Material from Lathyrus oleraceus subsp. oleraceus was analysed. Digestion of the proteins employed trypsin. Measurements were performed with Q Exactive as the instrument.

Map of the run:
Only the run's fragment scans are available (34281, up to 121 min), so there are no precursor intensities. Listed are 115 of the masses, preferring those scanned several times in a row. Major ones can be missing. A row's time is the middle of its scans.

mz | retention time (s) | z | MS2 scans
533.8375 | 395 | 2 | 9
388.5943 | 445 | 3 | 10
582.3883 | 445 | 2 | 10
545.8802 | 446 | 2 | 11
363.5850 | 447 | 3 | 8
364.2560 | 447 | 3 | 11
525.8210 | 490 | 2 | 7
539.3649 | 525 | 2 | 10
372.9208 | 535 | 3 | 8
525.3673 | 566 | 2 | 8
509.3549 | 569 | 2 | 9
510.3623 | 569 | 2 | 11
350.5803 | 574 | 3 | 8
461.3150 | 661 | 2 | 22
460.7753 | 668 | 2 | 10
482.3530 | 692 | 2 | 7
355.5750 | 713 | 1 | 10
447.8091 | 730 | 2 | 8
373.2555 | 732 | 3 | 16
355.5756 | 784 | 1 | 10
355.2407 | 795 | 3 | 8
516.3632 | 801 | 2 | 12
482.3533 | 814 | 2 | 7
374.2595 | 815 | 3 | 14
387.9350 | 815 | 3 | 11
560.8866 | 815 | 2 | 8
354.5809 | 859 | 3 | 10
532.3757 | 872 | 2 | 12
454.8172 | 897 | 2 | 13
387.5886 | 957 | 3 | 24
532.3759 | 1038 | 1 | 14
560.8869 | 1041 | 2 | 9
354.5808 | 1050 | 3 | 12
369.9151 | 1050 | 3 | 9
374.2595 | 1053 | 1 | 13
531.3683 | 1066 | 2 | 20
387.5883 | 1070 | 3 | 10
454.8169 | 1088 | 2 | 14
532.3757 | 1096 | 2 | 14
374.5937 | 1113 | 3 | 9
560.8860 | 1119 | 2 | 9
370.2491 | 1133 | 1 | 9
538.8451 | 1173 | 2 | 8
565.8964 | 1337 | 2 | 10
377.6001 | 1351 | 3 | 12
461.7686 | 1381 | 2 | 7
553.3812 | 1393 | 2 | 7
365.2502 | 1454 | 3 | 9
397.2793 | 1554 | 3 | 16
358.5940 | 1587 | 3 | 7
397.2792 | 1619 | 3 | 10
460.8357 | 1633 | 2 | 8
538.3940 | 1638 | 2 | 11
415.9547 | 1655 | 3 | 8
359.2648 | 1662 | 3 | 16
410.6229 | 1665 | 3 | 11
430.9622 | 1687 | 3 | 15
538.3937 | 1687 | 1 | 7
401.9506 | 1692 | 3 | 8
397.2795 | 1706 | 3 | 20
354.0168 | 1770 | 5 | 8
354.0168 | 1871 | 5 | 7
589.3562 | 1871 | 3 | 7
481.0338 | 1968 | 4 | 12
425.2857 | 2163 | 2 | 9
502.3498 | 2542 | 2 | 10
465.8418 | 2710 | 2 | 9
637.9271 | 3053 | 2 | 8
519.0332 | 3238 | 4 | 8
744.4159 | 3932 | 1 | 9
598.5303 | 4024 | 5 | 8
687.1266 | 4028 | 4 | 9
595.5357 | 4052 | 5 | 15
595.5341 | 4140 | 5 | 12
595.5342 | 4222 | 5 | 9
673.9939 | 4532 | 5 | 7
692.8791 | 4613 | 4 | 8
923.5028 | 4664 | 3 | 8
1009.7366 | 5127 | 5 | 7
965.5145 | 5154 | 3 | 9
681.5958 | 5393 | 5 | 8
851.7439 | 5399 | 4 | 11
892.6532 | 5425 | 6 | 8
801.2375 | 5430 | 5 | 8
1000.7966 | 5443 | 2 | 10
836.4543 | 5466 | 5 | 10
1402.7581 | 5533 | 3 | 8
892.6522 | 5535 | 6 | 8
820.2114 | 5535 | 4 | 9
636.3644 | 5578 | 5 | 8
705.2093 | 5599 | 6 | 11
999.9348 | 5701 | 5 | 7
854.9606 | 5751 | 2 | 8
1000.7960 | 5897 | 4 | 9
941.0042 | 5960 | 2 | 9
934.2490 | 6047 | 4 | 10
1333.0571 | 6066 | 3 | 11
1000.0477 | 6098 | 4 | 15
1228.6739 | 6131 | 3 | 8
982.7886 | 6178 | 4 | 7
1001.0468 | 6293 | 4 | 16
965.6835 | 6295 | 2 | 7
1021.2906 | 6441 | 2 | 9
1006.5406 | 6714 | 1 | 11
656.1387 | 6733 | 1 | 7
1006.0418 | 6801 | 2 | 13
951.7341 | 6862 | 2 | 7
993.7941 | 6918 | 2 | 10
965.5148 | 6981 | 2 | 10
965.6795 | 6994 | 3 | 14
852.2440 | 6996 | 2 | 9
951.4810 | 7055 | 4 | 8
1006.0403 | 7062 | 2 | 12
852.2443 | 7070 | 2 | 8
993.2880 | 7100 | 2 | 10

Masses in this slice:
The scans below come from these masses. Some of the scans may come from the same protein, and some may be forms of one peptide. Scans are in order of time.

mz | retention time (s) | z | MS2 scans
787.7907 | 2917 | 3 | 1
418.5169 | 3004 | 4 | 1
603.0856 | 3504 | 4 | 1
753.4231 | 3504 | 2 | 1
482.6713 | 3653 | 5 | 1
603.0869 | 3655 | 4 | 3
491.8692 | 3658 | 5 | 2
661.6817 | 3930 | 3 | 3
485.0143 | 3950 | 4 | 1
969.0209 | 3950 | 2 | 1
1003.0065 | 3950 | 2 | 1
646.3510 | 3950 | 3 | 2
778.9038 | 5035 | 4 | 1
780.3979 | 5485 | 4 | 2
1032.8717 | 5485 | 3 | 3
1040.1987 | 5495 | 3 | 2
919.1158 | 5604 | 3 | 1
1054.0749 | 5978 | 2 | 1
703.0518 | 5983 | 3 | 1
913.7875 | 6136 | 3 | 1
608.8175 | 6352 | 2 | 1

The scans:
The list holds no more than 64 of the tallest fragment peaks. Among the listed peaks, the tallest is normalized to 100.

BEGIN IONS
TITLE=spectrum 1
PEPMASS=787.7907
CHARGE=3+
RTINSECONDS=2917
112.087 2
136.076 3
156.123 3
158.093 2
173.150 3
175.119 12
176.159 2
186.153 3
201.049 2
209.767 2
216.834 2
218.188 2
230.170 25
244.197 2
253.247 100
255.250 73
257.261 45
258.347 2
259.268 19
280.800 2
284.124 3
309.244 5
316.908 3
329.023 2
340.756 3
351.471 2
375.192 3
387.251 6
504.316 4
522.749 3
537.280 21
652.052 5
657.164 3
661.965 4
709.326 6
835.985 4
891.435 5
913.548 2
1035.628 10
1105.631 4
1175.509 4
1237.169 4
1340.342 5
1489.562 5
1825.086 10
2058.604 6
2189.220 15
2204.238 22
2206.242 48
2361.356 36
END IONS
Assignment: (tmt)-GK(tmt)EVYLFK(tmt)GDQYAR
Confidence in the match: fairly confident
Alternative assignments: nothing close
From: Albumin-2 (P08688)
Ion assignments: {"y1": 175.12, "y4": 537.28, "y6": 709.33, "b3²⁺": 387.25, "b5": 1035.63, "b10": 1825.09, "y1-NH3": 158.09, "p": 2361.36, "immonium R-NH3": 112.09, "immonium Y": 136.08, "cleaved tag": 230.17}

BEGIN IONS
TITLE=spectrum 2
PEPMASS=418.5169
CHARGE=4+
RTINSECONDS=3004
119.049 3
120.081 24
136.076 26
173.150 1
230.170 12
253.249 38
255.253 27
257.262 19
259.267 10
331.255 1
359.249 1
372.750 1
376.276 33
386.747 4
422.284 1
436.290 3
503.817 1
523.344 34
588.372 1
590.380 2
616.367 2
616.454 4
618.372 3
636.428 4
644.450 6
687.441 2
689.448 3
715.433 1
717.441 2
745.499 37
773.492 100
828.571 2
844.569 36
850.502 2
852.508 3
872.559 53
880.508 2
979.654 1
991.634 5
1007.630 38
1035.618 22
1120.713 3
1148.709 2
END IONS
Assignment: (tmt)-GK(tmt)EVYLFK(tmt)
Confidence in the match: confident
Alternative assignments: nothing close
From: Albumin-2 (P08688)
Ion assignments: {"y1": 376.28, "y2": 523.34, "y3": 636.43, "b2": 644.45, "b3": 773.49, "b4": 872.56, "b5": 1035.62, "b6": 1148.71, "y1-NH3": 359.25, "a2": 616.45, "a3": 745.50, "a4": 844.57, "a5": 1007.63, "a6": 1120.71, "immonium F": 120.08, "immonium Y": 136.08, "cleaved tag": 230.17}

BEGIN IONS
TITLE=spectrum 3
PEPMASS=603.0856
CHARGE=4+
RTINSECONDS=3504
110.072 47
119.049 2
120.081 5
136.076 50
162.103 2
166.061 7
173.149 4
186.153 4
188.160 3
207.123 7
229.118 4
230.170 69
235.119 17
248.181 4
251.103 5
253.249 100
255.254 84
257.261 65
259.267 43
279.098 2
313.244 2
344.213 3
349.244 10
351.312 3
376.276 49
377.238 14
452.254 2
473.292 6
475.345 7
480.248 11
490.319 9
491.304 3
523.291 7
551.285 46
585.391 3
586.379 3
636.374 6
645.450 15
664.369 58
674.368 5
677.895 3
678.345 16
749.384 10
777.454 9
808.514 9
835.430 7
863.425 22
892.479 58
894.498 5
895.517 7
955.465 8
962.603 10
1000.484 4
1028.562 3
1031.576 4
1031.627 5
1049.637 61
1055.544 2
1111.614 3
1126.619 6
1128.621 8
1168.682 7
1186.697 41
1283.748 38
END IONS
Assignment: [+229.1629]-FCALIDYAPHSNK[+229.1629]DK[+229.1629]
Confidence in the match: fairly confident
Alternative assignments: nothing close
From: Albumin-2 (P08688)
Ion assignments: {"y1": 376.28, "y2": 491.30, "y4": 962.60, "y5": 1049.64, "y6": 1186.70, "y7": 1283.75, "y8²⁺": 677.90, "b1": 377.24, "b2": 480.25, "b3": 551.29, "b4": 664.37, "b5": 777.45, "b6": 892.48, "b7": 1055.54, "y2-H2O": 473.29, "y5-H2O": 1031.63, "y6-H2O": 1168.68, "a1": 349.24, "a2": 452.25, "a3": 523.29, "a4": 636.37, "PH-CO internal": 207.12, "ID internal": 229.12, "PH internal": 235.12, "DY-CO internal": 251.10, "DY internal": 279.10, "SNK[+229.1629]D internal": 674.37, "immonium H": 110.07, "immonium F": 120.08, "immonium Y": 136.08, "cleaved tag": 230.17}

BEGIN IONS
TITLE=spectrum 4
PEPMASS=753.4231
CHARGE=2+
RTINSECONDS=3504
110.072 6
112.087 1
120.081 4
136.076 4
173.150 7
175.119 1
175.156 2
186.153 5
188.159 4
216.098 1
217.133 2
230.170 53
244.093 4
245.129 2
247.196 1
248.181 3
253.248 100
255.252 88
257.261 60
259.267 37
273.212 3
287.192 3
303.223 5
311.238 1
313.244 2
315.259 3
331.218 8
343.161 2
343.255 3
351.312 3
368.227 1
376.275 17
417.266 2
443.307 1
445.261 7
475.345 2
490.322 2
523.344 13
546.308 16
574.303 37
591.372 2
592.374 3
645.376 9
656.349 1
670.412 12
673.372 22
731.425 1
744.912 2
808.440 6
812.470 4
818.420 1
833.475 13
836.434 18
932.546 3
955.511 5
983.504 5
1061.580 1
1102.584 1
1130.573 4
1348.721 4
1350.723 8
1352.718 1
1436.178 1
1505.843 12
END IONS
Assignment: (tmt)-TNEVYFFK(tmt)
Confidence in the match: confident
Alternative assignments: nothing close
From: Albumin-2 (P08688)
Ion assignments: {"y1": 376.28, "y2": 523.34, "y3": 670.41, "y4": 833.48, "y5": 932.55, "y6": 1061.58, "b1": 331.22, "b2": 445.26, "b3": 574.30, "b4": 673.37, "b5": 836.43, "b6": 983.50, "b7": 1130.57, "b4-NH3": 656.35, "b5-H2O": 818.42, "a1": 303.22, "a2": 417.27, "a3": 546.31, "a4": 645.38, "a5": 808.44, "a6": 955.51, "a7": 1102.58, "p-NH3²⁺": 744.91, "p": 1505.84, "NEV internal": 343.16, "immonium F": 120.08, "immonium Y": 136.08, "cleaved tag": 230.17}

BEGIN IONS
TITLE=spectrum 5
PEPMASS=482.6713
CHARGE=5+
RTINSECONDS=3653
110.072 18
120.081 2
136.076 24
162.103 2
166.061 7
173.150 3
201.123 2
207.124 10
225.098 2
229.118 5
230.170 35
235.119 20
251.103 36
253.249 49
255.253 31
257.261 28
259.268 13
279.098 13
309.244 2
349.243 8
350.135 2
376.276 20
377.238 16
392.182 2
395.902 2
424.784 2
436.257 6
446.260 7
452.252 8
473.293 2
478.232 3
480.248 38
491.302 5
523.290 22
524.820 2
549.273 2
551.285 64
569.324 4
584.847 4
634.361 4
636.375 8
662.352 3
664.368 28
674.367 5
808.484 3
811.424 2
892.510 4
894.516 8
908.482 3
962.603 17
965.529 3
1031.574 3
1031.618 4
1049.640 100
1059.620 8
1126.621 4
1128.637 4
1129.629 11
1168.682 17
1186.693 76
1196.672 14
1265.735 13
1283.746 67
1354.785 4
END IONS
Same neutral mass as scan 3, at another charge, but 2 min later. The peaks in common include scan 3's b3, b4, y1, y2, y4, y5, y6 and y7.
Assignment: [+229.1629]-FCALIDYAPHSNK[+229.1629]DK[+229.1629]
Confidence in the match: fairly confident
Alternative assignments: nothing close
From: Albumin-2 (P08688)
Ion assignments: {"y1": 376.28, "y2": 491.30, "y3²⁺": 424.78, "y4": 962.60, "y5": 1049.64, "y6": 1186.69, "y7": 1283.75, "y8": 1354.79, "b1": 377.24, "b2": 480.25, "b3": 551.29, "b4": 664.37, "y2-H2O": 473.29, "y5-H2O": 1031.62, "y6-H2O": 1168.68, "y6-H2O²⁺": 584.85, "y7-H2O": 1265.74, "a1": 349.24, "a2": 452.25, "a3": 523.29, "a4": 636.38, "ID-CO internal": 201.12, "PH-CO internal": 207.12, "HS internal": 225.10, "ID internal": 229.12, "PH internal": 235.12, "DY-CO internal": 251.10, "DY internal": 279.10, "DYA internal": 350.14, "IDY internal": 392.18, "SNK[+229.1629]D internal": 674.37, "PHSNK[+229.1629]D internal": 908.48, "immonium H": 110.07, "immonium F": 120.08, "immonium Y": 136.08, "cleaved tag": 230.17}

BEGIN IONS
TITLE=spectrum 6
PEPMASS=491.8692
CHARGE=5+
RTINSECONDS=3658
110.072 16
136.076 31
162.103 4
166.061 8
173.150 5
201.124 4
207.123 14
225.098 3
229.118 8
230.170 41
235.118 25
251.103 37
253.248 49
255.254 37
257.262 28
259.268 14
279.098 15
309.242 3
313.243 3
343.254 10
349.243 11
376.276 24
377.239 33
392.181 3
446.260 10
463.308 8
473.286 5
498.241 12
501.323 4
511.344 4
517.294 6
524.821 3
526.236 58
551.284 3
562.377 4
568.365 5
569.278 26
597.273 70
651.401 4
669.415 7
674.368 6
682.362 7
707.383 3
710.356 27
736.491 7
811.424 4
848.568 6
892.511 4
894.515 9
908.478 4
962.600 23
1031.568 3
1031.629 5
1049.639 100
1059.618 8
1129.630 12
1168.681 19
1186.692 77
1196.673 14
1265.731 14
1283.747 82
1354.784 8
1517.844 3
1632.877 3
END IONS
Against scan 5, the neutral mass is about 45.99 Da heavier. Shared peaks include scan 5's b1, y1, y4, y5, y6, y7 and y8. Moved by the same mass: that scan's b2 to 526.24, b3 to 597.27, b4 to 710.36.
Assignment: [+229.1629]-FC[+45.9877]ALIDYAPHSNK[+229.1629]DK[+229.1629]
Confidence in the match: fairly confident
Alternative assignments: nothing close
From: Albumin-2 (P08688)
Ion assignments: {"y1": 376.28, "y3": 848.57, "y4": 962.60, "y5": 1049.64, "y6": 1186.69, "y7": 1283.75, "y8": 1354.78, "y9": 1517.84, "y10": 1632.88, "b1": 377.24, "b2": 526.24, "b3": 597.27, "b4": 710.36, "y5-H2O": 1031.63, "y6-H2O": 1168.68, "y7-H2O": 1265.73, "a1": 349.24, "a2": 498.24, "a3": 569.28, "a4": 682.36, "ID-CO internal": 201.12, "PH-CO internal": 207.12, "HS internal": 225.10, "ID internal": 229.12, "PH internal": 235.12, "DY-CO internal": 251.10, "DY internal": 279.10, "IDY internal": 392.18, "SNK[+229.1629]D internal": 674.37, "PHSNK[+229.1629]D internal": 908.48, "immonium H": 110.07, "immonium Y": 136.08, "cleaved tag": 230.17}

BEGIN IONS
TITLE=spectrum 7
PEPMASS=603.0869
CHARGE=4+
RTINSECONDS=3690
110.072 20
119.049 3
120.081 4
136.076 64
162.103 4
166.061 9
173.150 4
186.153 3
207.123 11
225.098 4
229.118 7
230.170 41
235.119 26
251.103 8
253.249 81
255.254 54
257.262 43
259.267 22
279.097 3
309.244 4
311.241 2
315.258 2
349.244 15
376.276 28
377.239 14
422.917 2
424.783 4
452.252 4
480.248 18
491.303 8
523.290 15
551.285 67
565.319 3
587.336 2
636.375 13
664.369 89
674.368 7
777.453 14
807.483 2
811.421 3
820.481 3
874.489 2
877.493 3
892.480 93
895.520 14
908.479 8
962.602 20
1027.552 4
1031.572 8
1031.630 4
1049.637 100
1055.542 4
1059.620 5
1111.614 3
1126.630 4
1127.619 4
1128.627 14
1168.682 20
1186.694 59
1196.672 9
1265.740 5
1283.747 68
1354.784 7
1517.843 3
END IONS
Same neutral mass as scan 5, at another charge. The peaks in common include that scan's y1, y2, y3²⁺, y4, y5, y6, y7 and y8.
Assignment: [+229.1629]-FCALIDYAPHSNK[+229.1629]DK[+229.1629]
Confidence in the match: fairly confident
Alternative assignments: nothing close
From: Albumin-2 (P08688)
Ion assignments: {"y1": 376.28, "y2": 491.30, "y3²⁺": 424.78, "y4": 962.60, "y5": 1049.64, "y6": 1186.69, "y7": 1283.75, "y8": 1354.78, "y9": 1517.84, "b1": 377.24, "b2": 480.25, "b3": 551.29, "b4": 664.37, "b5": 777.45, "b6": 892.48, "b7": 1055.54, "y5-H2O": 1031.63, "y6-H2O": 1168.68, "y7-H2O": 1265.74, "a1": 349.24, "a2": 452.25, "a3": 523.29, "a4": 636.38, "a7": 1027.55, "PH-CO internal": 207.12, "HS internal": 225.10, "ID internal": 229.12, "PH internal": 235.12, "DY-CO internal": 251.10, "DY internal": 279.10, "NK[+229.1629]D internal": 587.34, "SNK[+229.1629]D internal": 674.37, "PHSNK[+229.1629]D internal": 908.48, "immonium H": 110.07, "immonium F": 120.08, "immonium Y": 136.08, "cleaved tag": 230.17}

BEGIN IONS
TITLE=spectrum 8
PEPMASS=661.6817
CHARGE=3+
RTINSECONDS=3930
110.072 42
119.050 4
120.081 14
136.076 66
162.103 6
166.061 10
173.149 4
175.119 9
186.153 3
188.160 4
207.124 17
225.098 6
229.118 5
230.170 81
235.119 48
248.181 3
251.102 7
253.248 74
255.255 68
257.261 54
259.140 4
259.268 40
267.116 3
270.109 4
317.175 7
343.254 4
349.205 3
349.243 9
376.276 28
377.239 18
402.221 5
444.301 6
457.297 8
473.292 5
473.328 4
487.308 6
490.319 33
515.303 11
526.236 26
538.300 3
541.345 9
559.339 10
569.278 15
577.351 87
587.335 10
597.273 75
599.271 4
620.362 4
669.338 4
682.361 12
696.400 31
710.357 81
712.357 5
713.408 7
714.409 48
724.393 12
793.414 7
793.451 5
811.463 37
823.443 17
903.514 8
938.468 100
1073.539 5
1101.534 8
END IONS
Relative to scan 6, the neutral mass is about 472.29 Da lighter. Shared peaks include scan 6's b1, b2, b3, b4 and y1. Moved by the same mass: that scan's y4 to 490.32 (y2 here), y5 to 577.35 (y3 here), y6 to 714.41 (y4 here), y7 to 811.46 (y5 here).
Assignment: [+229.1629]-FC[+45.9877]ALIDYAPHSNK[+229.1629]
Confidence in the match: fairly confident
Alternative assignments: nothing close
From: Albumin-2 (P08688)
Ion assignments: {"y1": 376.28, "y2": 490.32, "y3": 577.35, "y4": 714.41, "y5": 811.46, "b1": 377.24, "b2": 526.24, "b3": 597.27, "b4": 710.36, "b5": 823.44, "b6": 938.47, "b7": 1101.53, "y2-NH3": 473.29, "y3-H2O": 559.34, "y4-H2O": 696.40, "y5-H2O": 793.45, "a1": 349.24, "a3": 569.28, "a4": 682.36, "a7": 1073.54, "PH-CO internal": 207.12, "HS internal": 225.10, "ID internal": 229.12, "PH internal": 235.12, "immonium H": 110.07, "immonium F": 120.08, "immonium Y": 136.08, "cleaved tag": 230.17}

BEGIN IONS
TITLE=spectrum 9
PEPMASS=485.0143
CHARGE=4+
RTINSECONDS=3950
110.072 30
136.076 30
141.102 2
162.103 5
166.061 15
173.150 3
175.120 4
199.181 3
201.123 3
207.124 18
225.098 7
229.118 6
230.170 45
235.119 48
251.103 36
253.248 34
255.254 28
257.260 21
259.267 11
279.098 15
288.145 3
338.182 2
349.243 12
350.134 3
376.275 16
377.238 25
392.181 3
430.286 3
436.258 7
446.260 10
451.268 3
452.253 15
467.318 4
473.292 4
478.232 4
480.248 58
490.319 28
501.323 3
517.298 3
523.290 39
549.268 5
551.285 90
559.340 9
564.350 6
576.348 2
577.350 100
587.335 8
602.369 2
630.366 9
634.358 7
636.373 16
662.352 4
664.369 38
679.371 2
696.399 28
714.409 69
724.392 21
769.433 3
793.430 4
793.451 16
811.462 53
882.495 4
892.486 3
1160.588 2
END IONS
Relative to scan 8, the neutral mass is about 46.00 Da lighter. Recurring here: scan 8's b1, y1, y2, y3, y4 and y5. Moved by the same mass: that scan's b2 to 480.25, b3 to 551.29, b4 to 664.37, b6 to 892.49.
Assignment: [+229.1629]-FCALIDYAPHSNK[+229.1629]
Confidence in the match: fairly confident
Alternative assignments: nothing close
From: Albumin-2 (P08688)
Ion assignments: {"y1": 376.28, "y2": 490.32, "y3": 577.35, "y4": 714.41, "y5": 811.46, "y6": 882.50, "y7²⁺": 523.29, "y8": 1160.59, "b1": 377.24, "b2": 480.25, "b3": 551.29, "b4": 664.37, "b6": 892.49, "y2-NH3": 473.29, "y3-H2O": 559.34, "y4-H2O": 696.40, "y5-H2O": 793.45, "a1": 349.24, "a2": 452.25, "a4": 636.37, "ID-CO internal": 201.12, "PH-CO internal": 207.12, "HS internal": 225.10, "ID internal": 229.12, "PH internal": 235.12, "DY-CO internal": 251.10, "DY internal": 279.10, "DYA internal": 350.13, "IDY internal": 392.18, "immonium H": 110.07, "immonium Y": 136.08, "cleaved tag": 230.17}

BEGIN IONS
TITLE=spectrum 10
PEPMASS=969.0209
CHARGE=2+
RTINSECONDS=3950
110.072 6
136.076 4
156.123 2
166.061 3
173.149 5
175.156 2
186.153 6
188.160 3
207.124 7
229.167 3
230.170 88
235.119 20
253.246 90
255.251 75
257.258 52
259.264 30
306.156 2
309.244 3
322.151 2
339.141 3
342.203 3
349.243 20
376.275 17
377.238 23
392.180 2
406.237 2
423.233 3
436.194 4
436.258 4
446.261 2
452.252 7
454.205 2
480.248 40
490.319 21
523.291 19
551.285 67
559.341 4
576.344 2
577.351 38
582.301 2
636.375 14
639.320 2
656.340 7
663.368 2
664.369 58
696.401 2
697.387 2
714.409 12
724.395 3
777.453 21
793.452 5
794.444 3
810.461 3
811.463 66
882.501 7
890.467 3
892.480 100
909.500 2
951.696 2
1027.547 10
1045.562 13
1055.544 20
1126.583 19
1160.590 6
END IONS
Same neutral mass as scan 9, at another charge and at about the same time. Recurring here: that scan's y1, y2, y3, y4, y5, y6, y7²⁺ and y8.
Assignment: [+229.1629]-FCALIDYAPHSNK[+229.1629]
Confidence in the match: fairly confident
Alternative assignments: nothing close
From: Albumin-2 (P08688)
Ion assignments: {"y1": 376.28, "y2": 490.32, "y3": 577.35, "y4": 714.41, "y5": 811.46, "y6": 882.50, "y7": 1045.56, "y7²⁺": 523.29, "y8": 1160.59, "b1": 377.24, "b2": 480.25, "b3": 551.29, "b4": 664.37, "b5": 777.45, "b6": 892.48, "b7": 1055.54, "b8": 1126.58, "y3-H2O": 559.34, "y4-H2O": 696.40, "y4-NH3": 697.39, "y5-H2O": 793.45, "y7-H2O": 1027.55, "a1": 349.24, "a2": 452.25, "a4": 636.38, "PH-CO internal": 207.12, "PH internal": 235.12, "APH internal": 306.16, "PHS internal": 322.15, "HSN internal": 339.14, "LID internal": 342.20, "IDY internal": 392.18, "PHSN internal": 436.19, "immonium H": 110.07, "immonium Y": 136.08, "cleaved tag": 230.17}

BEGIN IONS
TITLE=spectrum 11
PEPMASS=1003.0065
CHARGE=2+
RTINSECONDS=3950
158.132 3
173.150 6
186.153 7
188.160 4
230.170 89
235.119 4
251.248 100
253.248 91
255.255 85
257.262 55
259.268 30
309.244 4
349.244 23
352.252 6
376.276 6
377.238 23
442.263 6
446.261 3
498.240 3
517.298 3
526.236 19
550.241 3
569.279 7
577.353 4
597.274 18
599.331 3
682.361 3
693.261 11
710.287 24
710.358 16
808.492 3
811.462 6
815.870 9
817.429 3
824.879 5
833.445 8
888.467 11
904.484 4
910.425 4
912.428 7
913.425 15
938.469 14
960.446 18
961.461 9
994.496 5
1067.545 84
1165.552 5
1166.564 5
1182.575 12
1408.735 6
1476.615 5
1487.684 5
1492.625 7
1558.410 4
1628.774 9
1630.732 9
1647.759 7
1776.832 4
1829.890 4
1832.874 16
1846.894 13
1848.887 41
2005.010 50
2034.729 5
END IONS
Assignment: no peptide assigned

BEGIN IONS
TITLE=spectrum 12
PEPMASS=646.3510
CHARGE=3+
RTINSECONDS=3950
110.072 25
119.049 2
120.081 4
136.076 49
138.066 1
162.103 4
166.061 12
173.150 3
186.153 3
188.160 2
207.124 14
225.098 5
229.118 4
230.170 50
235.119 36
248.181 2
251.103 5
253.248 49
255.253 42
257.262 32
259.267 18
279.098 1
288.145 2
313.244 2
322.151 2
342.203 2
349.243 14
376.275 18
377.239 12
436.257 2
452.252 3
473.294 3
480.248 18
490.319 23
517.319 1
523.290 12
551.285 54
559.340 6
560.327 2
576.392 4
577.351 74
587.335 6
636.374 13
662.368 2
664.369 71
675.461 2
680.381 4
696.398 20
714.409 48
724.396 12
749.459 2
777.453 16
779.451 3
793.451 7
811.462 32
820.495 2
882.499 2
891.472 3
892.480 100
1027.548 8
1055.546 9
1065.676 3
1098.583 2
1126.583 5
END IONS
The same neutral mass as scan 9, at another charge and at about the same time. Recurring here: that scan's b6, y1, y2, y3, y4, y5, y6 and y7²⁺.
Assignment: [+229.1629]-FCALIDYAPHSNK[+229.1629]
Confidence in the match: fairly confident
Alternative assignments: nothing close
From: Albumin-2 (P08688)
Ion assignments: {"y1": 376.28, "y2": 490.32, "y3": 577.35, "y4": 714.41, "y5": 811.46, "y6": 882.50, "y7²⁺": 523.29, "b1": 377.24, "b2": 480.25, "b3": 551.29, "b4": 664.37, "b5": 777.45, "b6": 892.48, "b7": 1055.55, "b8": 1126.58, "y2-NH3": 473.29, "y3-H2O": 559.34, "y3-NH3": 560.33, "y4-H2O": 696.40, "y5-H2O": 793.45, "y7-H2O": 1027.55, "a1": 349.24, "a2": 452.25, "a4": 636.37, "a5": 749.46, "a8": 1098.58, "PH-CO internal": 207.12, "HS internal": 225.10, "ID internal": 229.12, "PH internal": 235.12, "DY-CO internal": 251.10, "DY internal": 279.10, "PHS internal": 322.15, "LID internal": 342.20, "immonium H": 110.07, "immonium F": 120.08, "immonium Y": 136.08, "cleaved tag": 230.17}

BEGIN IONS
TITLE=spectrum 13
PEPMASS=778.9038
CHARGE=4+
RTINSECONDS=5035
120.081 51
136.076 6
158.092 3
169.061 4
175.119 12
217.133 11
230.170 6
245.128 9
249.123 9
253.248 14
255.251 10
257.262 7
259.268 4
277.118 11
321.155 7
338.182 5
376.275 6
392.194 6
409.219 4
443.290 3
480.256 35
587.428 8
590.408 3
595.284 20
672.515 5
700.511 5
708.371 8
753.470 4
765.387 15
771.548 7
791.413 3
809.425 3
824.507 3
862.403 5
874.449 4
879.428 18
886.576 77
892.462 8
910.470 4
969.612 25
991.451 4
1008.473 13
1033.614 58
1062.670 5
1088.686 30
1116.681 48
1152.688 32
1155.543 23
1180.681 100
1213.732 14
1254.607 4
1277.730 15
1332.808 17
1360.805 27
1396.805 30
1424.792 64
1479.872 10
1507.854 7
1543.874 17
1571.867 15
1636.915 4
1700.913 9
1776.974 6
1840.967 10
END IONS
Assignment: (tmt)-K(tmt)IADM(ox)FPFFEGTVFENGIDAAYR
Confidence in the match: confident
Alternative assignments: nothing close
From: Albumin-2 (P08688)
Ion assignments: {"y1": 175.12, "y2": 338.18, "y3": 409.22, "y4": 480.26, "y5": 595.28, "y6": 708.37, "y7": 765.39, "y8": 879.43, "y9": 1008.47, "y10": 1155.54, "y11": 1254.61, "b1": 587.43, "b2": 700.51, "b3": 771.55, "b4": 886.58, "b5": 1033.61, "b6": 1180.68, "b7": 1277.73, "b8": 1424.79, "b9": 1571.87, "b10": 1700.91, "y1-NH3": 158.09, "y2-NH3": 321.16, "y3-NH3": 392.19, "y8-NH3": 862.40, "y9-NH3": 991.45, "b5-CH4SO": 969.61, "b6-CH4SO": 1116.68, "b7-CH4SO": 1213.73, "b8-CH4SO": 1360.81, "b10-CH4SO": 1636.92, "b12-H2O": 1840.97, "a2": 672.52, "a6": 1152.69, "a8": 1396.81, "a9": 1543.87, "FP-CO internal": 217.13, "FP internal": 245.13, "FE-CO internal": 249.12, "FE internal": 277.12, "immonium F": 120.08, "immonium Y": 136.08, "cleaved tag": 230.17}

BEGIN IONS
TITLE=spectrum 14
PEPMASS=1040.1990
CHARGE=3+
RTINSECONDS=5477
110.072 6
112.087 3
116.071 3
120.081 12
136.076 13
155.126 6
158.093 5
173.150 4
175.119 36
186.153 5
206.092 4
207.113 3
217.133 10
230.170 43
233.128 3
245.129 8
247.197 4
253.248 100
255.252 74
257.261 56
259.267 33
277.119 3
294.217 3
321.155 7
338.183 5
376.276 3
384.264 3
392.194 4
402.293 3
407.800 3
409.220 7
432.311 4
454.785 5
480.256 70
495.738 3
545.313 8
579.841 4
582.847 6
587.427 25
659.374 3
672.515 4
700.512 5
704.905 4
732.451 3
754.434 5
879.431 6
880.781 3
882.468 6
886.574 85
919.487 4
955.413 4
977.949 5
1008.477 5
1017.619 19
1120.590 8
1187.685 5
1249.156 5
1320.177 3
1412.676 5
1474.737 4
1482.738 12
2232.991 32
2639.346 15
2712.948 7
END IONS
Relative to scan 13, the neutral mass is about 5.99 Da heavier. Shared peaks include scan 13's b2, b4, y1, y2, y3, y4, y8 and y9.
Assignment: (tmt)-K(tmt)IADMFPFFEGTVFENGIDAAYR with a sodium ion in place of a proton (+21.982 Da) (unlocalised)
Confidence in the match: fairly confident
Alternative assignments: nothing close
From: Albumin-2 (P08688)
Ion assignments: {"y1": 175.12, "y2": 338.18, "y3": 409.22, "y4": 480.26, "y8": 879.43, "y9": 1008.48, "y13": 1412.68, "y17²⁺": 977.95, "y19": 2232.99, "b1": 587.43, "b1²⁺": 294.22, "b2": 700.51, "b4": 886.57, "b5": 1017.62, "b6²⁺": 582.85, "b8²⁺": 704.91, "b11²⁺": 882.47, "b15²⁺": 1120.59, "b19": 2639.35, "b19²⁺": 1320.18, "y1-NH3": 158.09, "y2-NH3": 321.16, "y3-NH3": 392.19, "y9-H2O²⁺": 495.74, "a2": 672.52, "FP-CO internal": 217.13, "FP internal": 245.13, "FE internal": 277.12, "immonium R-NH3": 112.09, "immonium F": 120.08, "immonium Y": 136.08, "cleaved tag": 230.17}

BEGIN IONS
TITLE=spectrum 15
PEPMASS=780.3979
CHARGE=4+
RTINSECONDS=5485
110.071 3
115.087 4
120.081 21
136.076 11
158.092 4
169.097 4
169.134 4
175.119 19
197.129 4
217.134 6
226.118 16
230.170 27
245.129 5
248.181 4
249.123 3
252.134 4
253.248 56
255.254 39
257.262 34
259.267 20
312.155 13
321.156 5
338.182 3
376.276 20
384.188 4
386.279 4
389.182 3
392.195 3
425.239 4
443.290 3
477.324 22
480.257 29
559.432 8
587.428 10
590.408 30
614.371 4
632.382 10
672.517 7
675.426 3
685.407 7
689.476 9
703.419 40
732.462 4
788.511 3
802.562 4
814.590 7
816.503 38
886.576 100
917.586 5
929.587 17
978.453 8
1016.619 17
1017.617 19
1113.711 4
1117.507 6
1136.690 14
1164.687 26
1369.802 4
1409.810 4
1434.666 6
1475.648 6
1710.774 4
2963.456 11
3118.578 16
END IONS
Assignment: (tmt)-K(tmt)IADMFPFFEGTVFENGIDAAYR, carrying a sodium ion in place of a proton (+21.982 Da) at an undetermined site
Confidence in the match: tentative
Alternative assignments: nothing close
From: Albumin-2 (P08688), if the peptide is right
Ion assignments: {"y1": 175.12, "y2": 338.18, "y4": 480.26, "y13": 1434.67, "y15": 1710.77, "b1": 587.43, "b3²⁺": 386.28, "b4": 886.58, "b5": 1017.62, "b6": 1164.69, "y1-NH3": 158.09, "y2-NH3": 321.16, "y3-NH3": 392.20, "a1": 559.43, "a2": 672.52, "a6": 1136.69, "p": 3118.58, "immonium F": 120.08, "immonium Y": 136.08, "cleaved tag": 230.17}

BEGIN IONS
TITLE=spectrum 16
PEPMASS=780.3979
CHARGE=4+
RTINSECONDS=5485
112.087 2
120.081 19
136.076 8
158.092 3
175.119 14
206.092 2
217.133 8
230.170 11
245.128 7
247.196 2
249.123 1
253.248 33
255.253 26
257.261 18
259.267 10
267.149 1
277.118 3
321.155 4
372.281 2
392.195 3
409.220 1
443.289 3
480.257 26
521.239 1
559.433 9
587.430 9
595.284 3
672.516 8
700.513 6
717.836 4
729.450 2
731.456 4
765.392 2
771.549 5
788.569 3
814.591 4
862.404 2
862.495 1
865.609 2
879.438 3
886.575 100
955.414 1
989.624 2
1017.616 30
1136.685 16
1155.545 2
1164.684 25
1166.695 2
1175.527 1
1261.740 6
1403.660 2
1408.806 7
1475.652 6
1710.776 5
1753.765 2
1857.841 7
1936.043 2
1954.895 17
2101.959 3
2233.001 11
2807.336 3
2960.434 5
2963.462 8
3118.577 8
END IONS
Same neutral mass as scan 14, in a different charge state and at about the same time. Recurring here: scan 14's b2, b4, b5, y1, y3, y4, y8 and y19.
Assignment: (tmt)-K(tmt)IADMFPFFEGTVFENGIDAAYR and a sodium ion in place of a proton (+21.982 Da), position not fixed by the fragments
Confidence in the match: fairly confident
Alternative assignments: nothing close
From: Albumin-2 (P08688)
Ion assignments: {"y1": 175.12, "y3": 409.22, "y4": 480.26, "y5": 595.28, "y7": 765.39, "y8": 879.44, "y10": 1155.55, "y15": 1710.78, "y16": 1857.84, "y17": 1954.90, "y18": 2101.96, "y19": 2233.00, "b1": 587.43, "b2": 700.51, "b3": 771.55, "b4": 886.58, "b5": 1017.62, "b6": 1164.68, "b7": 1261.74, "b8": 1408.81, "y1-NH3": 158.09, "y2-NH3": 321.16, "y3-NH3": 392.20, "y8-NH3": 862.40, "a1": 559.43, "a2": 672.52, "a5": 989.62, "a6": 1136.69, "p": 3118.58, "FP-CO internal": 217.13, "FP internal": 245.13, "FE-CO internal": 249.12, "FE internal": 277.12, "immonium R-NH3": 112.09, "immonium F": 120.08, "immonium Y": 136.08, "cleaved tag": 230.17}

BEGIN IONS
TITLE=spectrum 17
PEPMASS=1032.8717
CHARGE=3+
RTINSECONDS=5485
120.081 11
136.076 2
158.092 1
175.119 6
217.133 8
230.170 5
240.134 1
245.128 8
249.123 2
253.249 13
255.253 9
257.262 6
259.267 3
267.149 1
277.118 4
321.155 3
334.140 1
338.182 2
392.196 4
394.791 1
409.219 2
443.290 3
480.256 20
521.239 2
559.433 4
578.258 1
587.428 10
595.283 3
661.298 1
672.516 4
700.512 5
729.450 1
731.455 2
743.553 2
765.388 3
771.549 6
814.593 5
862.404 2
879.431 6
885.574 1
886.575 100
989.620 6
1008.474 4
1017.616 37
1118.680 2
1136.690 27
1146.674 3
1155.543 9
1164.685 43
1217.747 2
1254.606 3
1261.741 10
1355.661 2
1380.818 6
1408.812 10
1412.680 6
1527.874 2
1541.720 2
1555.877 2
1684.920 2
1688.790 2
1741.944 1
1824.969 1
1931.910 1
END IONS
Compared with scan 13, the neutral mass is about 15.99 Da lighter. The peaks in common include scan 13's y3, y4, y5, y7, y8, y9, y10 and y11. Shifted by that mass: that scan's b5 to 1017.62, b6 to 1164.69, b7 to 1261.74, b8 to 1408.81, b9 to 1555.88.
Assignment: (tmt)-K(tmt)IADMFPFFEGTVFENGIDAAYR
Confidence in the match: confident
Alternative assignments: nothing close
From: Albumin-2 (P08688)
Ion assignments: {"y1": 175.12, "y2": 338.18, "y3": 409.22, "y4": 480.26, "y5": 595.28, "y7": 765.39, "y8": 879.43, "y9": 1008.47, "y10": 1155.54, "y11": 1254.61, "y12": 1355.66, "y13": 1412.68, "y14": 1541.72, "y15": 1688.79, "b1": 587.43, "b2": 700.51, "b3": 771.55, "b4": 886.58, "b5": 1017.62, "b6": 1164.69, "b7": 1261.74, "b8": 1408.81, "b9": 1555.88, "b10": 1684.92, "b11": 1741.94, "y1-NH3": 158.09, "y2-NH3": 321.16, "y3-NH3": 392.20, "y5-NH3": 578.26, "y8-NH3": 862.40, "b6-H2O": 1146.67, "b12-H2O": 1824.97, "a1": 559.43, "a2": 672.52, "a3": 743.55, "a5": 989.62, "a6": 1136.69, "a8": 1380.82, "a9": 1527.87, "FP-CO internal": 217.13, "FP internal": 245.13, "FE-CO internal": 249.12, "FE internal": 277.12, "FEG internal": 334.14, "PFFE internal": 521.24, "immonium F": 120.08, "immonium Y": 136.08, "cleaved tag": 230.17}

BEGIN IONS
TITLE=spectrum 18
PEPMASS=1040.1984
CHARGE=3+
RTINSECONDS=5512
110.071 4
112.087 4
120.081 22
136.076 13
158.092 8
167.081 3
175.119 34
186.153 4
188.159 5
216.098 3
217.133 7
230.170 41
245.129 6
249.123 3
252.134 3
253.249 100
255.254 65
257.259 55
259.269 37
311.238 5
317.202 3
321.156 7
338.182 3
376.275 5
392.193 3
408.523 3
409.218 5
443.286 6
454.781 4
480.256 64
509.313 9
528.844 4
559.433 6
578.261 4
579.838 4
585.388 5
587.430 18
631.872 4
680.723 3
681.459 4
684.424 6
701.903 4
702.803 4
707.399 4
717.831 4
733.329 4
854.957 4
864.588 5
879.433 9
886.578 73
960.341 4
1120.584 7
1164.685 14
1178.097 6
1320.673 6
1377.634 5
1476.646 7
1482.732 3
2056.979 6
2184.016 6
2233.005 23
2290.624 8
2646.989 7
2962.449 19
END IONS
The same precursor as scan 14. A modification may sit on another residue here, which would move the fragments between the two sites. Recurring here: scan 14's b4, b15²⁺, y1, y2, y3, y4, y8 and y19.
Assignment: (tmt)-K(tmt)IADMFPFFEGTVFENGIDAAYR plus a sodium ion in place of a proton (+21.982 Da), site not determined
Confidence in the match: fairly confident
Alternative assignments: nothing close
From: Albumin-2 (P08688)
Ion assignments: {"y1": 175.12, "y2": 338.18, "y3": 409.22, "y4": 480.26, "y8": 879.43, "y12": 1377.63, "y13²⁺": 717.83, "y19": 2233.01, "b1": 587.43, "b4": 886.58, "b5²⁺": 509.31, "b6": 1164.69, "b15²⁺": 1120.58, "y1-NH3": 158.09, "y2-NH3": 321.16, "y3-NH3": 392.19, "y5-NH3": 578.26, "a1": 559.43, "FP-CO internal": 217.13, "FP internal": 245.13, "immonium R-NH3": 112.09, "immonium F": 120.08, "immonium Y": 136.08, "cleaved tag": 230.17}

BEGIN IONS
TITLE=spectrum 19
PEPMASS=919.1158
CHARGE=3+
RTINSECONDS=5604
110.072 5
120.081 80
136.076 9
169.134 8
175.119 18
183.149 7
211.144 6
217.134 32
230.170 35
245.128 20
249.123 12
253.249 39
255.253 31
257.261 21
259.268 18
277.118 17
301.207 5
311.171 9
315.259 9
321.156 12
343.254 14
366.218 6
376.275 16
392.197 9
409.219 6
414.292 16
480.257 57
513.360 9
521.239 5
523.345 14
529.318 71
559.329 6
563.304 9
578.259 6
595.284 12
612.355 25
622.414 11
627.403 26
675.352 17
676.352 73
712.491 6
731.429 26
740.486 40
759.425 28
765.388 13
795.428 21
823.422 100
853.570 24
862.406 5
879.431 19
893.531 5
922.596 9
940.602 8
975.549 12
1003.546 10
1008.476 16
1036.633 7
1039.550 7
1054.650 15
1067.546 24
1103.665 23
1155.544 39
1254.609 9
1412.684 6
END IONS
Compared with scan 13, the neutral mass is about 357.26 Da lighter. Recurring here: scan 13's y3, y4, y5, y7, y8, y9, y10 and y11. Moved by the same mass: that scan's b2 to 343.25 (b1 here), b3 to 414.29 (b2 here), b4 to 529.32 (b3 here), b5 to 676.35 (b4 here), b6 to 823.42 (b5 here).
Assignment: (tmt)-IADM(ox)FPFFEGTVFENGIDAAYR
Confidence in the match: confident
Alternative assignments: nothing close
From: Albumin-2 (P08688)
Ion assignments: {"y1": 175.12, "y3": 409.22, "y4": 480.26, "y5": 595.28, "y7": 765.39, "y8": 879.43, "y9": 1008.48, "y10": 1155.54, "y11": 1254.61, "y13": 1412.68, "b1": 343.25, "b2": 414.29, "b3": 529.32, "b4": 676.35, "b5": 823.42, "b7": 1067.55, "y2-NH3": 321.16, "y3-NH3": 392.20, "y5-NH3": 578.26, "y8-NH3": 862.41, "b4-CH4SO": 612.36, "b5-CH4SO": 759.43, "b7-CH4SO": 1003.55, "a1": 315.26, "a5": 795.43, "a7": 1039.55, "FP-CO internal": 217.13, "FP internal": 245.13, "FE-CO internal": 249.12, "FE internal": 277.12, "PFFE internal": 521.24, "immonium F": 120.08, "immonium Y": 136.08, "cleaved tag": 230.17}

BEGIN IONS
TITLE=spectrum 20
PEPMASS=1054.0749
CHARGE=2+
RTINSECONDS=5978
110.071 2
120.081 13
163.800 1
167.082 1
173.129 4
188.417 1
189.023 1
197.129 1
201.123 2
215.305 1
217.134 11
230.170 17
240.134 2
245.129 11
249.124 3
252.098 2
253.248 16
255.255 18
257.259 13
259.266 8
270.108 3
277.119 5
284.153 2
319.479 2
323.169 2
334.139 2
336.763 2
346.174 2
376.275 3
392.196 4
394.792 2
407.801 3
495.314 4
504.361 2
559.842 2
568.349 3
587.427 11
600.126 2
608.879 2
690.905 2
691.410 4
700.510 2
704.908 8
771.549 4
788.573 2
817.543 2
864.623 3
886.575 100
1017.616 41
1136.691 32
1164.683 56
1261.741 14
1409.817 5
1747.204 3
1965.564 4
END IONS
Relative to scan 17, the neutral mass is about 989.46 Da lighter. The peaks in common include that scan's b1, b2, b3, b4, b5, b6 and b7.
Assignment: (tmt)-K(tmt)IADMFPFFEGTVF
Confidence in the match: confident
Alternative assignments: nothing close
From: Albumin-2 (P08688)
Ion assignments: {"b1": 587.43, "b2": 700.51, "b3": 771.55, "b4": 886.58, "b5": 1017.62, "b6": 1164.68, "b7": 1261.74, "b8²⁺": 704.91, "a6": 1136.69, "TV-CO internal": 173.13, "TV internal": 201.12, "FP-CO internal": 217.13, "FP internal": 245.13, "FE-CO internal": 249.12, "FE internal": 277.12, "FEG internal": 334.14, "FPF internal": 392.20, "immonium F": 120.08, "cleaved tag": 230.17}

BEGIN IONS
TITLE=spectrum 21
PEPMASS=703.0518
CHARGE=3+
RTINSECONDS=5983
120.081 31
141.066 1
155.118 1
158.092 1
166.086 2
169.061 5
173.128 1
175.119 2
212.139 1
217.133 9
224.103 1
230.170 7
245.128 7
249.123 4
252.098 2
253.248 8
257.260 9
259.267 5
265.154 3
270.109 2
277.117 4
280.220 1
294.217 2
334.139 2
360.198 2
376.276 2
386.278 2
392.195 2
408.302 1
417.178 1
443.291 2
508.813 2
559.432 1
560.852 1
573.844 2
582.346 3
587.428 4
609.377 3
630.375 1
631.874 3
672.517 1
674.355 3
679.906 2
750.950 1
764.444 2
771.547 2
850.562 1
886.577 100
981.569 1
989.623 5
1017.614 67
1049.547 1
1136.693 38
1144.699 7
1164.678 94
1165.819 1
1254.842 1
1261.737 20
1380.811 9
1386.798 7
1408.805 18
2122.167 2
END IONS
The same neutral mass as scan 20, at another charge and at about the same time. Recurring here: scan 20's b1, b3, b4, b5, b6 and b7.
Assignment: (tmt)-K(tmt)IADMFPFFEGTVF
Confidence in the match: confident
Alternative assignments: nothing close
From: Albumin-2 (P08688)
Ion assignments: {"y1": 166.09, "y2": 265.15, "b1": 587.43, "b1²⁺": 294.22, "b3": 771.55, "b3²⁺": 386.28, "b4": 886.58, "b5": 1017.61, "b6": 1164.68, "b7": 1261.74, "b8": 1408.81, "b6-H2O²⁺": 573.84, "a1": 559.43, "a2": 672.52, "a5": 989.62, "a6": 1136.69, "a8": 1380.81, "FP-CO internal": 217.13, "FP internal": 245.13, "FE-CO internal": 249.12, "FE internal": 277.12, "FEG internal": 334.14, "FPF internal": 392.20, "immonium F": 120.08, "cleaved tag": 230.17}

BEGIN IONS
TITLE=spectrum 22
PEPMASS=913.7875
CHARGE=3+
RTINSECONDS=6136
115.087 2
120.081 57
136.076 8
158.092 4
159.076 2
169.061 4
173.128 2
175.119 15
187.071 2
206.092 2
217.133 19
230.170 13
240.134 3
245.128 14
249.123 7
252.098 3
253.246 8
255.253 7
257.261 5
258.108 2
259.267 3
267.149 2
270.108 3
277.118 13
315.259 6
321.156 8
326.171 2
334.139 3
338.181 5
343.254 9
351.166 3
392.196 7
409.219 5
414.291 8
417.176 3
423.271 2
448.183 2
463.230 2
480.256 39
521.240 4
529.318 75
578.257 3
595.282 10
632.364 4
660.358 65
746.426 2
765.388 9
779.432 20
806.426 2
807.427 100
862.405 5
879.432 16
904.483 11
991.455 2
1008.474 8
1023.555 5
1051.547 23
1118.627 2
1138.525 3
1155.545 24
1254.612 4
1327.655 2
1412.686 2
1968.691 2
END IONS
Compared with scan 19, this peptide measures about 15.98 Da lighter. Recurring here: that scan's y4, y5, y7, y8, y9, y10, y11 and y13. Shifted by that mass: scan 19's b4 to 660.36, b5 to 807.43, b7 to 1051.55.
Assignment: (tmt)-IADMFPFFEGTVFENGIDAAYR
Confidence in the match: confident
Alternative assignments: nothing close
From: Albumin-2 (P08688)
Ion assignments: {"y1": 175.12, "y2": 338.18, "y3": 409.22, "y4": 480.26, "y5": 595.28, "y7": 765.39, "y8": 879.43, "y9": 1008.47, "y10": 1155.55, "y11": 1254.61, "y13": 1412.69, "b1": 343.25, "b2": 414.29, "b3": 529.32, "b4": 660.36, "b5": 807.43, "b6": 904.48, "b7": 1051.55, "b9": 1327.66, "y1-NH3": 158.09, "y2-NH3": 321.16, "y3-NH3": 392.20, "y4-NH3": 463.23, "y5-NH3": 578.26, "y8-NH3": 862.41, "y9-NH3": 991.46, "y10-NH3": 1138.53, "a1": 315.26, "a4": 632.36, "a5": 779.43, "a7": 1023.56, "GT internal": 159.08, "AD internal": 187.07, "FP-CO internal": 217.13, "FP internal": 245.13, "FE-CO internal": 249.12, "DAA internal": 258.11, "FE internal": 277.12, "FEG internal": 334.14, "FENG internal": 448.18, "PFFE internal": 521.24, "immonium F": 120.08, "immonium Y": 136.08, "cleaved tag": 230.17}

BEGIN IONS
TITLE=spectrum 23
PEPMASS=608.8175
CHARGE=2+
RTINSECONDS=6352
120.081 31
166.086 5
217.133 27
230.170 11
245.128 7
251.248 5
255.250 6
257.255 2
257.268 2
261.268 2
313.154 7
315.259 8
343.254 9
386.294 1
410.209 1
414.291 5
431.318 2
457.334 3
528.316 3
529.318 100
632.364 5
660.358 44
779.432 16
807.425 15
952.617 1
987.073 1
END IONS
Against scan 22, the neutral mass is about 1522.72 Da lighter. The peaks in common include that scan's b1, b2, b3, b4 and b5.
Assignment: (tmt)-IADMFPFF
Confidence in the match: confident
Alternative assignments: nothing close
From: Albumin-2 (P08688)
Ion assignments: {"y1": 166.09, "y2": 313.15, "y3": 410.21, "b1": 343.25, "b2": 414.29, "b3": 529.32, "b4": 660.36, "b5": 807.43, "a1": 315.26, "a2": 386.29, "a4": 632.36, "a5": 779.43, "FP-CO internal": 217.13, "FP internal": 245.13, "immonium F": 120.08, "cleaved tag": 230.17}

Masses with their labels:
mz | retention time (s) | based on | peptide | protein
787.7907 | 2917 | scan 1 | (tmt)-GK(tmt)EVYLFK(tmt)GDQYAR | Albumin-2 (P08688)
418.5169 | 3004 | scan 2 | (tmt)-GK(tmt)EVYLFK(tmt) | Albumin-2 (P08688)
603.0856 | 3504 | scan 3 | [+229.1629]-FCALIDYAPHSNK[+229.1629]DK[+229.1629] | Albumin-2 (P08688)
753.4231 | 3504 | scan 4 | (tmt)-TNEVYFFK(tmt) | Albumin-2 (P08688)
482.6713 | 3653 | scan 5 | [+229.1629]-FCALIDYAPHSNK[+229.1629]DK[+229.1629] | Albumin-2 (P08688)
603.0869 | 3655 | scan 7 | [+229.1629]-FCALIDYAPHSNK[+229.1629]DK[+229.1629] | Albumin-2 (P08688)
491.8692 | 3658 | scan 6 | [+229.1629]-FC[+45.9877]ALIDYAPHSNK[+229.1629]DK[+229.1629] | Albumin-2 (P08688)
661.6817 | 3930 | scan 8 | [+229.1629]-FC[+45.9877]ALIDYAPHSNK[+229.1629] | Albumin-2 (P08688)
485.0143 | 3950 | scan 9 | [+229.1629]-FCALIDYAPHSNK[+229.1629] | Albumin-2 (P08688)
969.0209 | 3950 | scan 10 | [+229.1629]-FCALIDYAPHSNK[+229.1629] | Albumin-2 (P08688)
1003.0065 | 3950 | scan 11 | not assigned | -
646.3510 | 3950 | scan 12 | [+229.1629]-FCALIDYAPHSNK[+229.1629] | Albumin-2 (P08688)
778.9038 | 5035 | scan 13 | (tmt)-K(tmt)IADM(ox)FPFFEGTVFENGIDAAYR | Albumin-2 (P08688)
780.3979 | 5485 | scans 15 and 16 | (tmt)-K(tmt)IADMFPFFEGTVFENGIDAAYR, carrying a sodium ion in place of a proton (+21.982 Da) at an undetermined site | Albumin-2 (P08688)
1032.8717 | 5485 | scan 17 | (tmt)-K(tmt)IADMFPFFEGTVFENGIDAAYR | Albumin-2 (P08688)
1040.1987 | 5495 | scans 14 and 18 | (tmt)-K(tmt)IADMFPFFEGTVFENGIDAAYR plus a sodium ion in place of a proton (+21.982 Da), site not determined | Albumin-2 (P08688)
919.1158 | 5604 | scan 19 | (tmt)-IADM(ox)FPFFEGTVFENGIDAAYR | Albumin-2 (P08688)
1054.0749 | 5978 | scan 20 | (tmt)-K(tmt)IADMFPFFEGTVF | Albumin-2 (P08688)
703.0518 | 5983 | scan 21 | (tmt)-K(tmt)IADMFPFFEGTVF | Albumin-2 (P08688)
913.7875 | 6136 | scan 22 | (tmt)-IADMFPFFEGTVFENGIDAAYR | Albumin-2 (P08688)
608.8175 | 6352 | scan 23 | (tmt)-IADMFPFF | Albumin-2 (P08688)

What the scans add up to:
- Scans 1, 2, 3, 4, 5, 6, 7, 8, 9, 10, 12, 13, 14, 16, 17, 18, 19, 20, 21, 22 and 23: 9 peptides of Albumin-2 (P08688). These scans cover residues 83-97, 104-126, 130-143 and 184-191 of its 231 residues. Scan 15 may belong here too.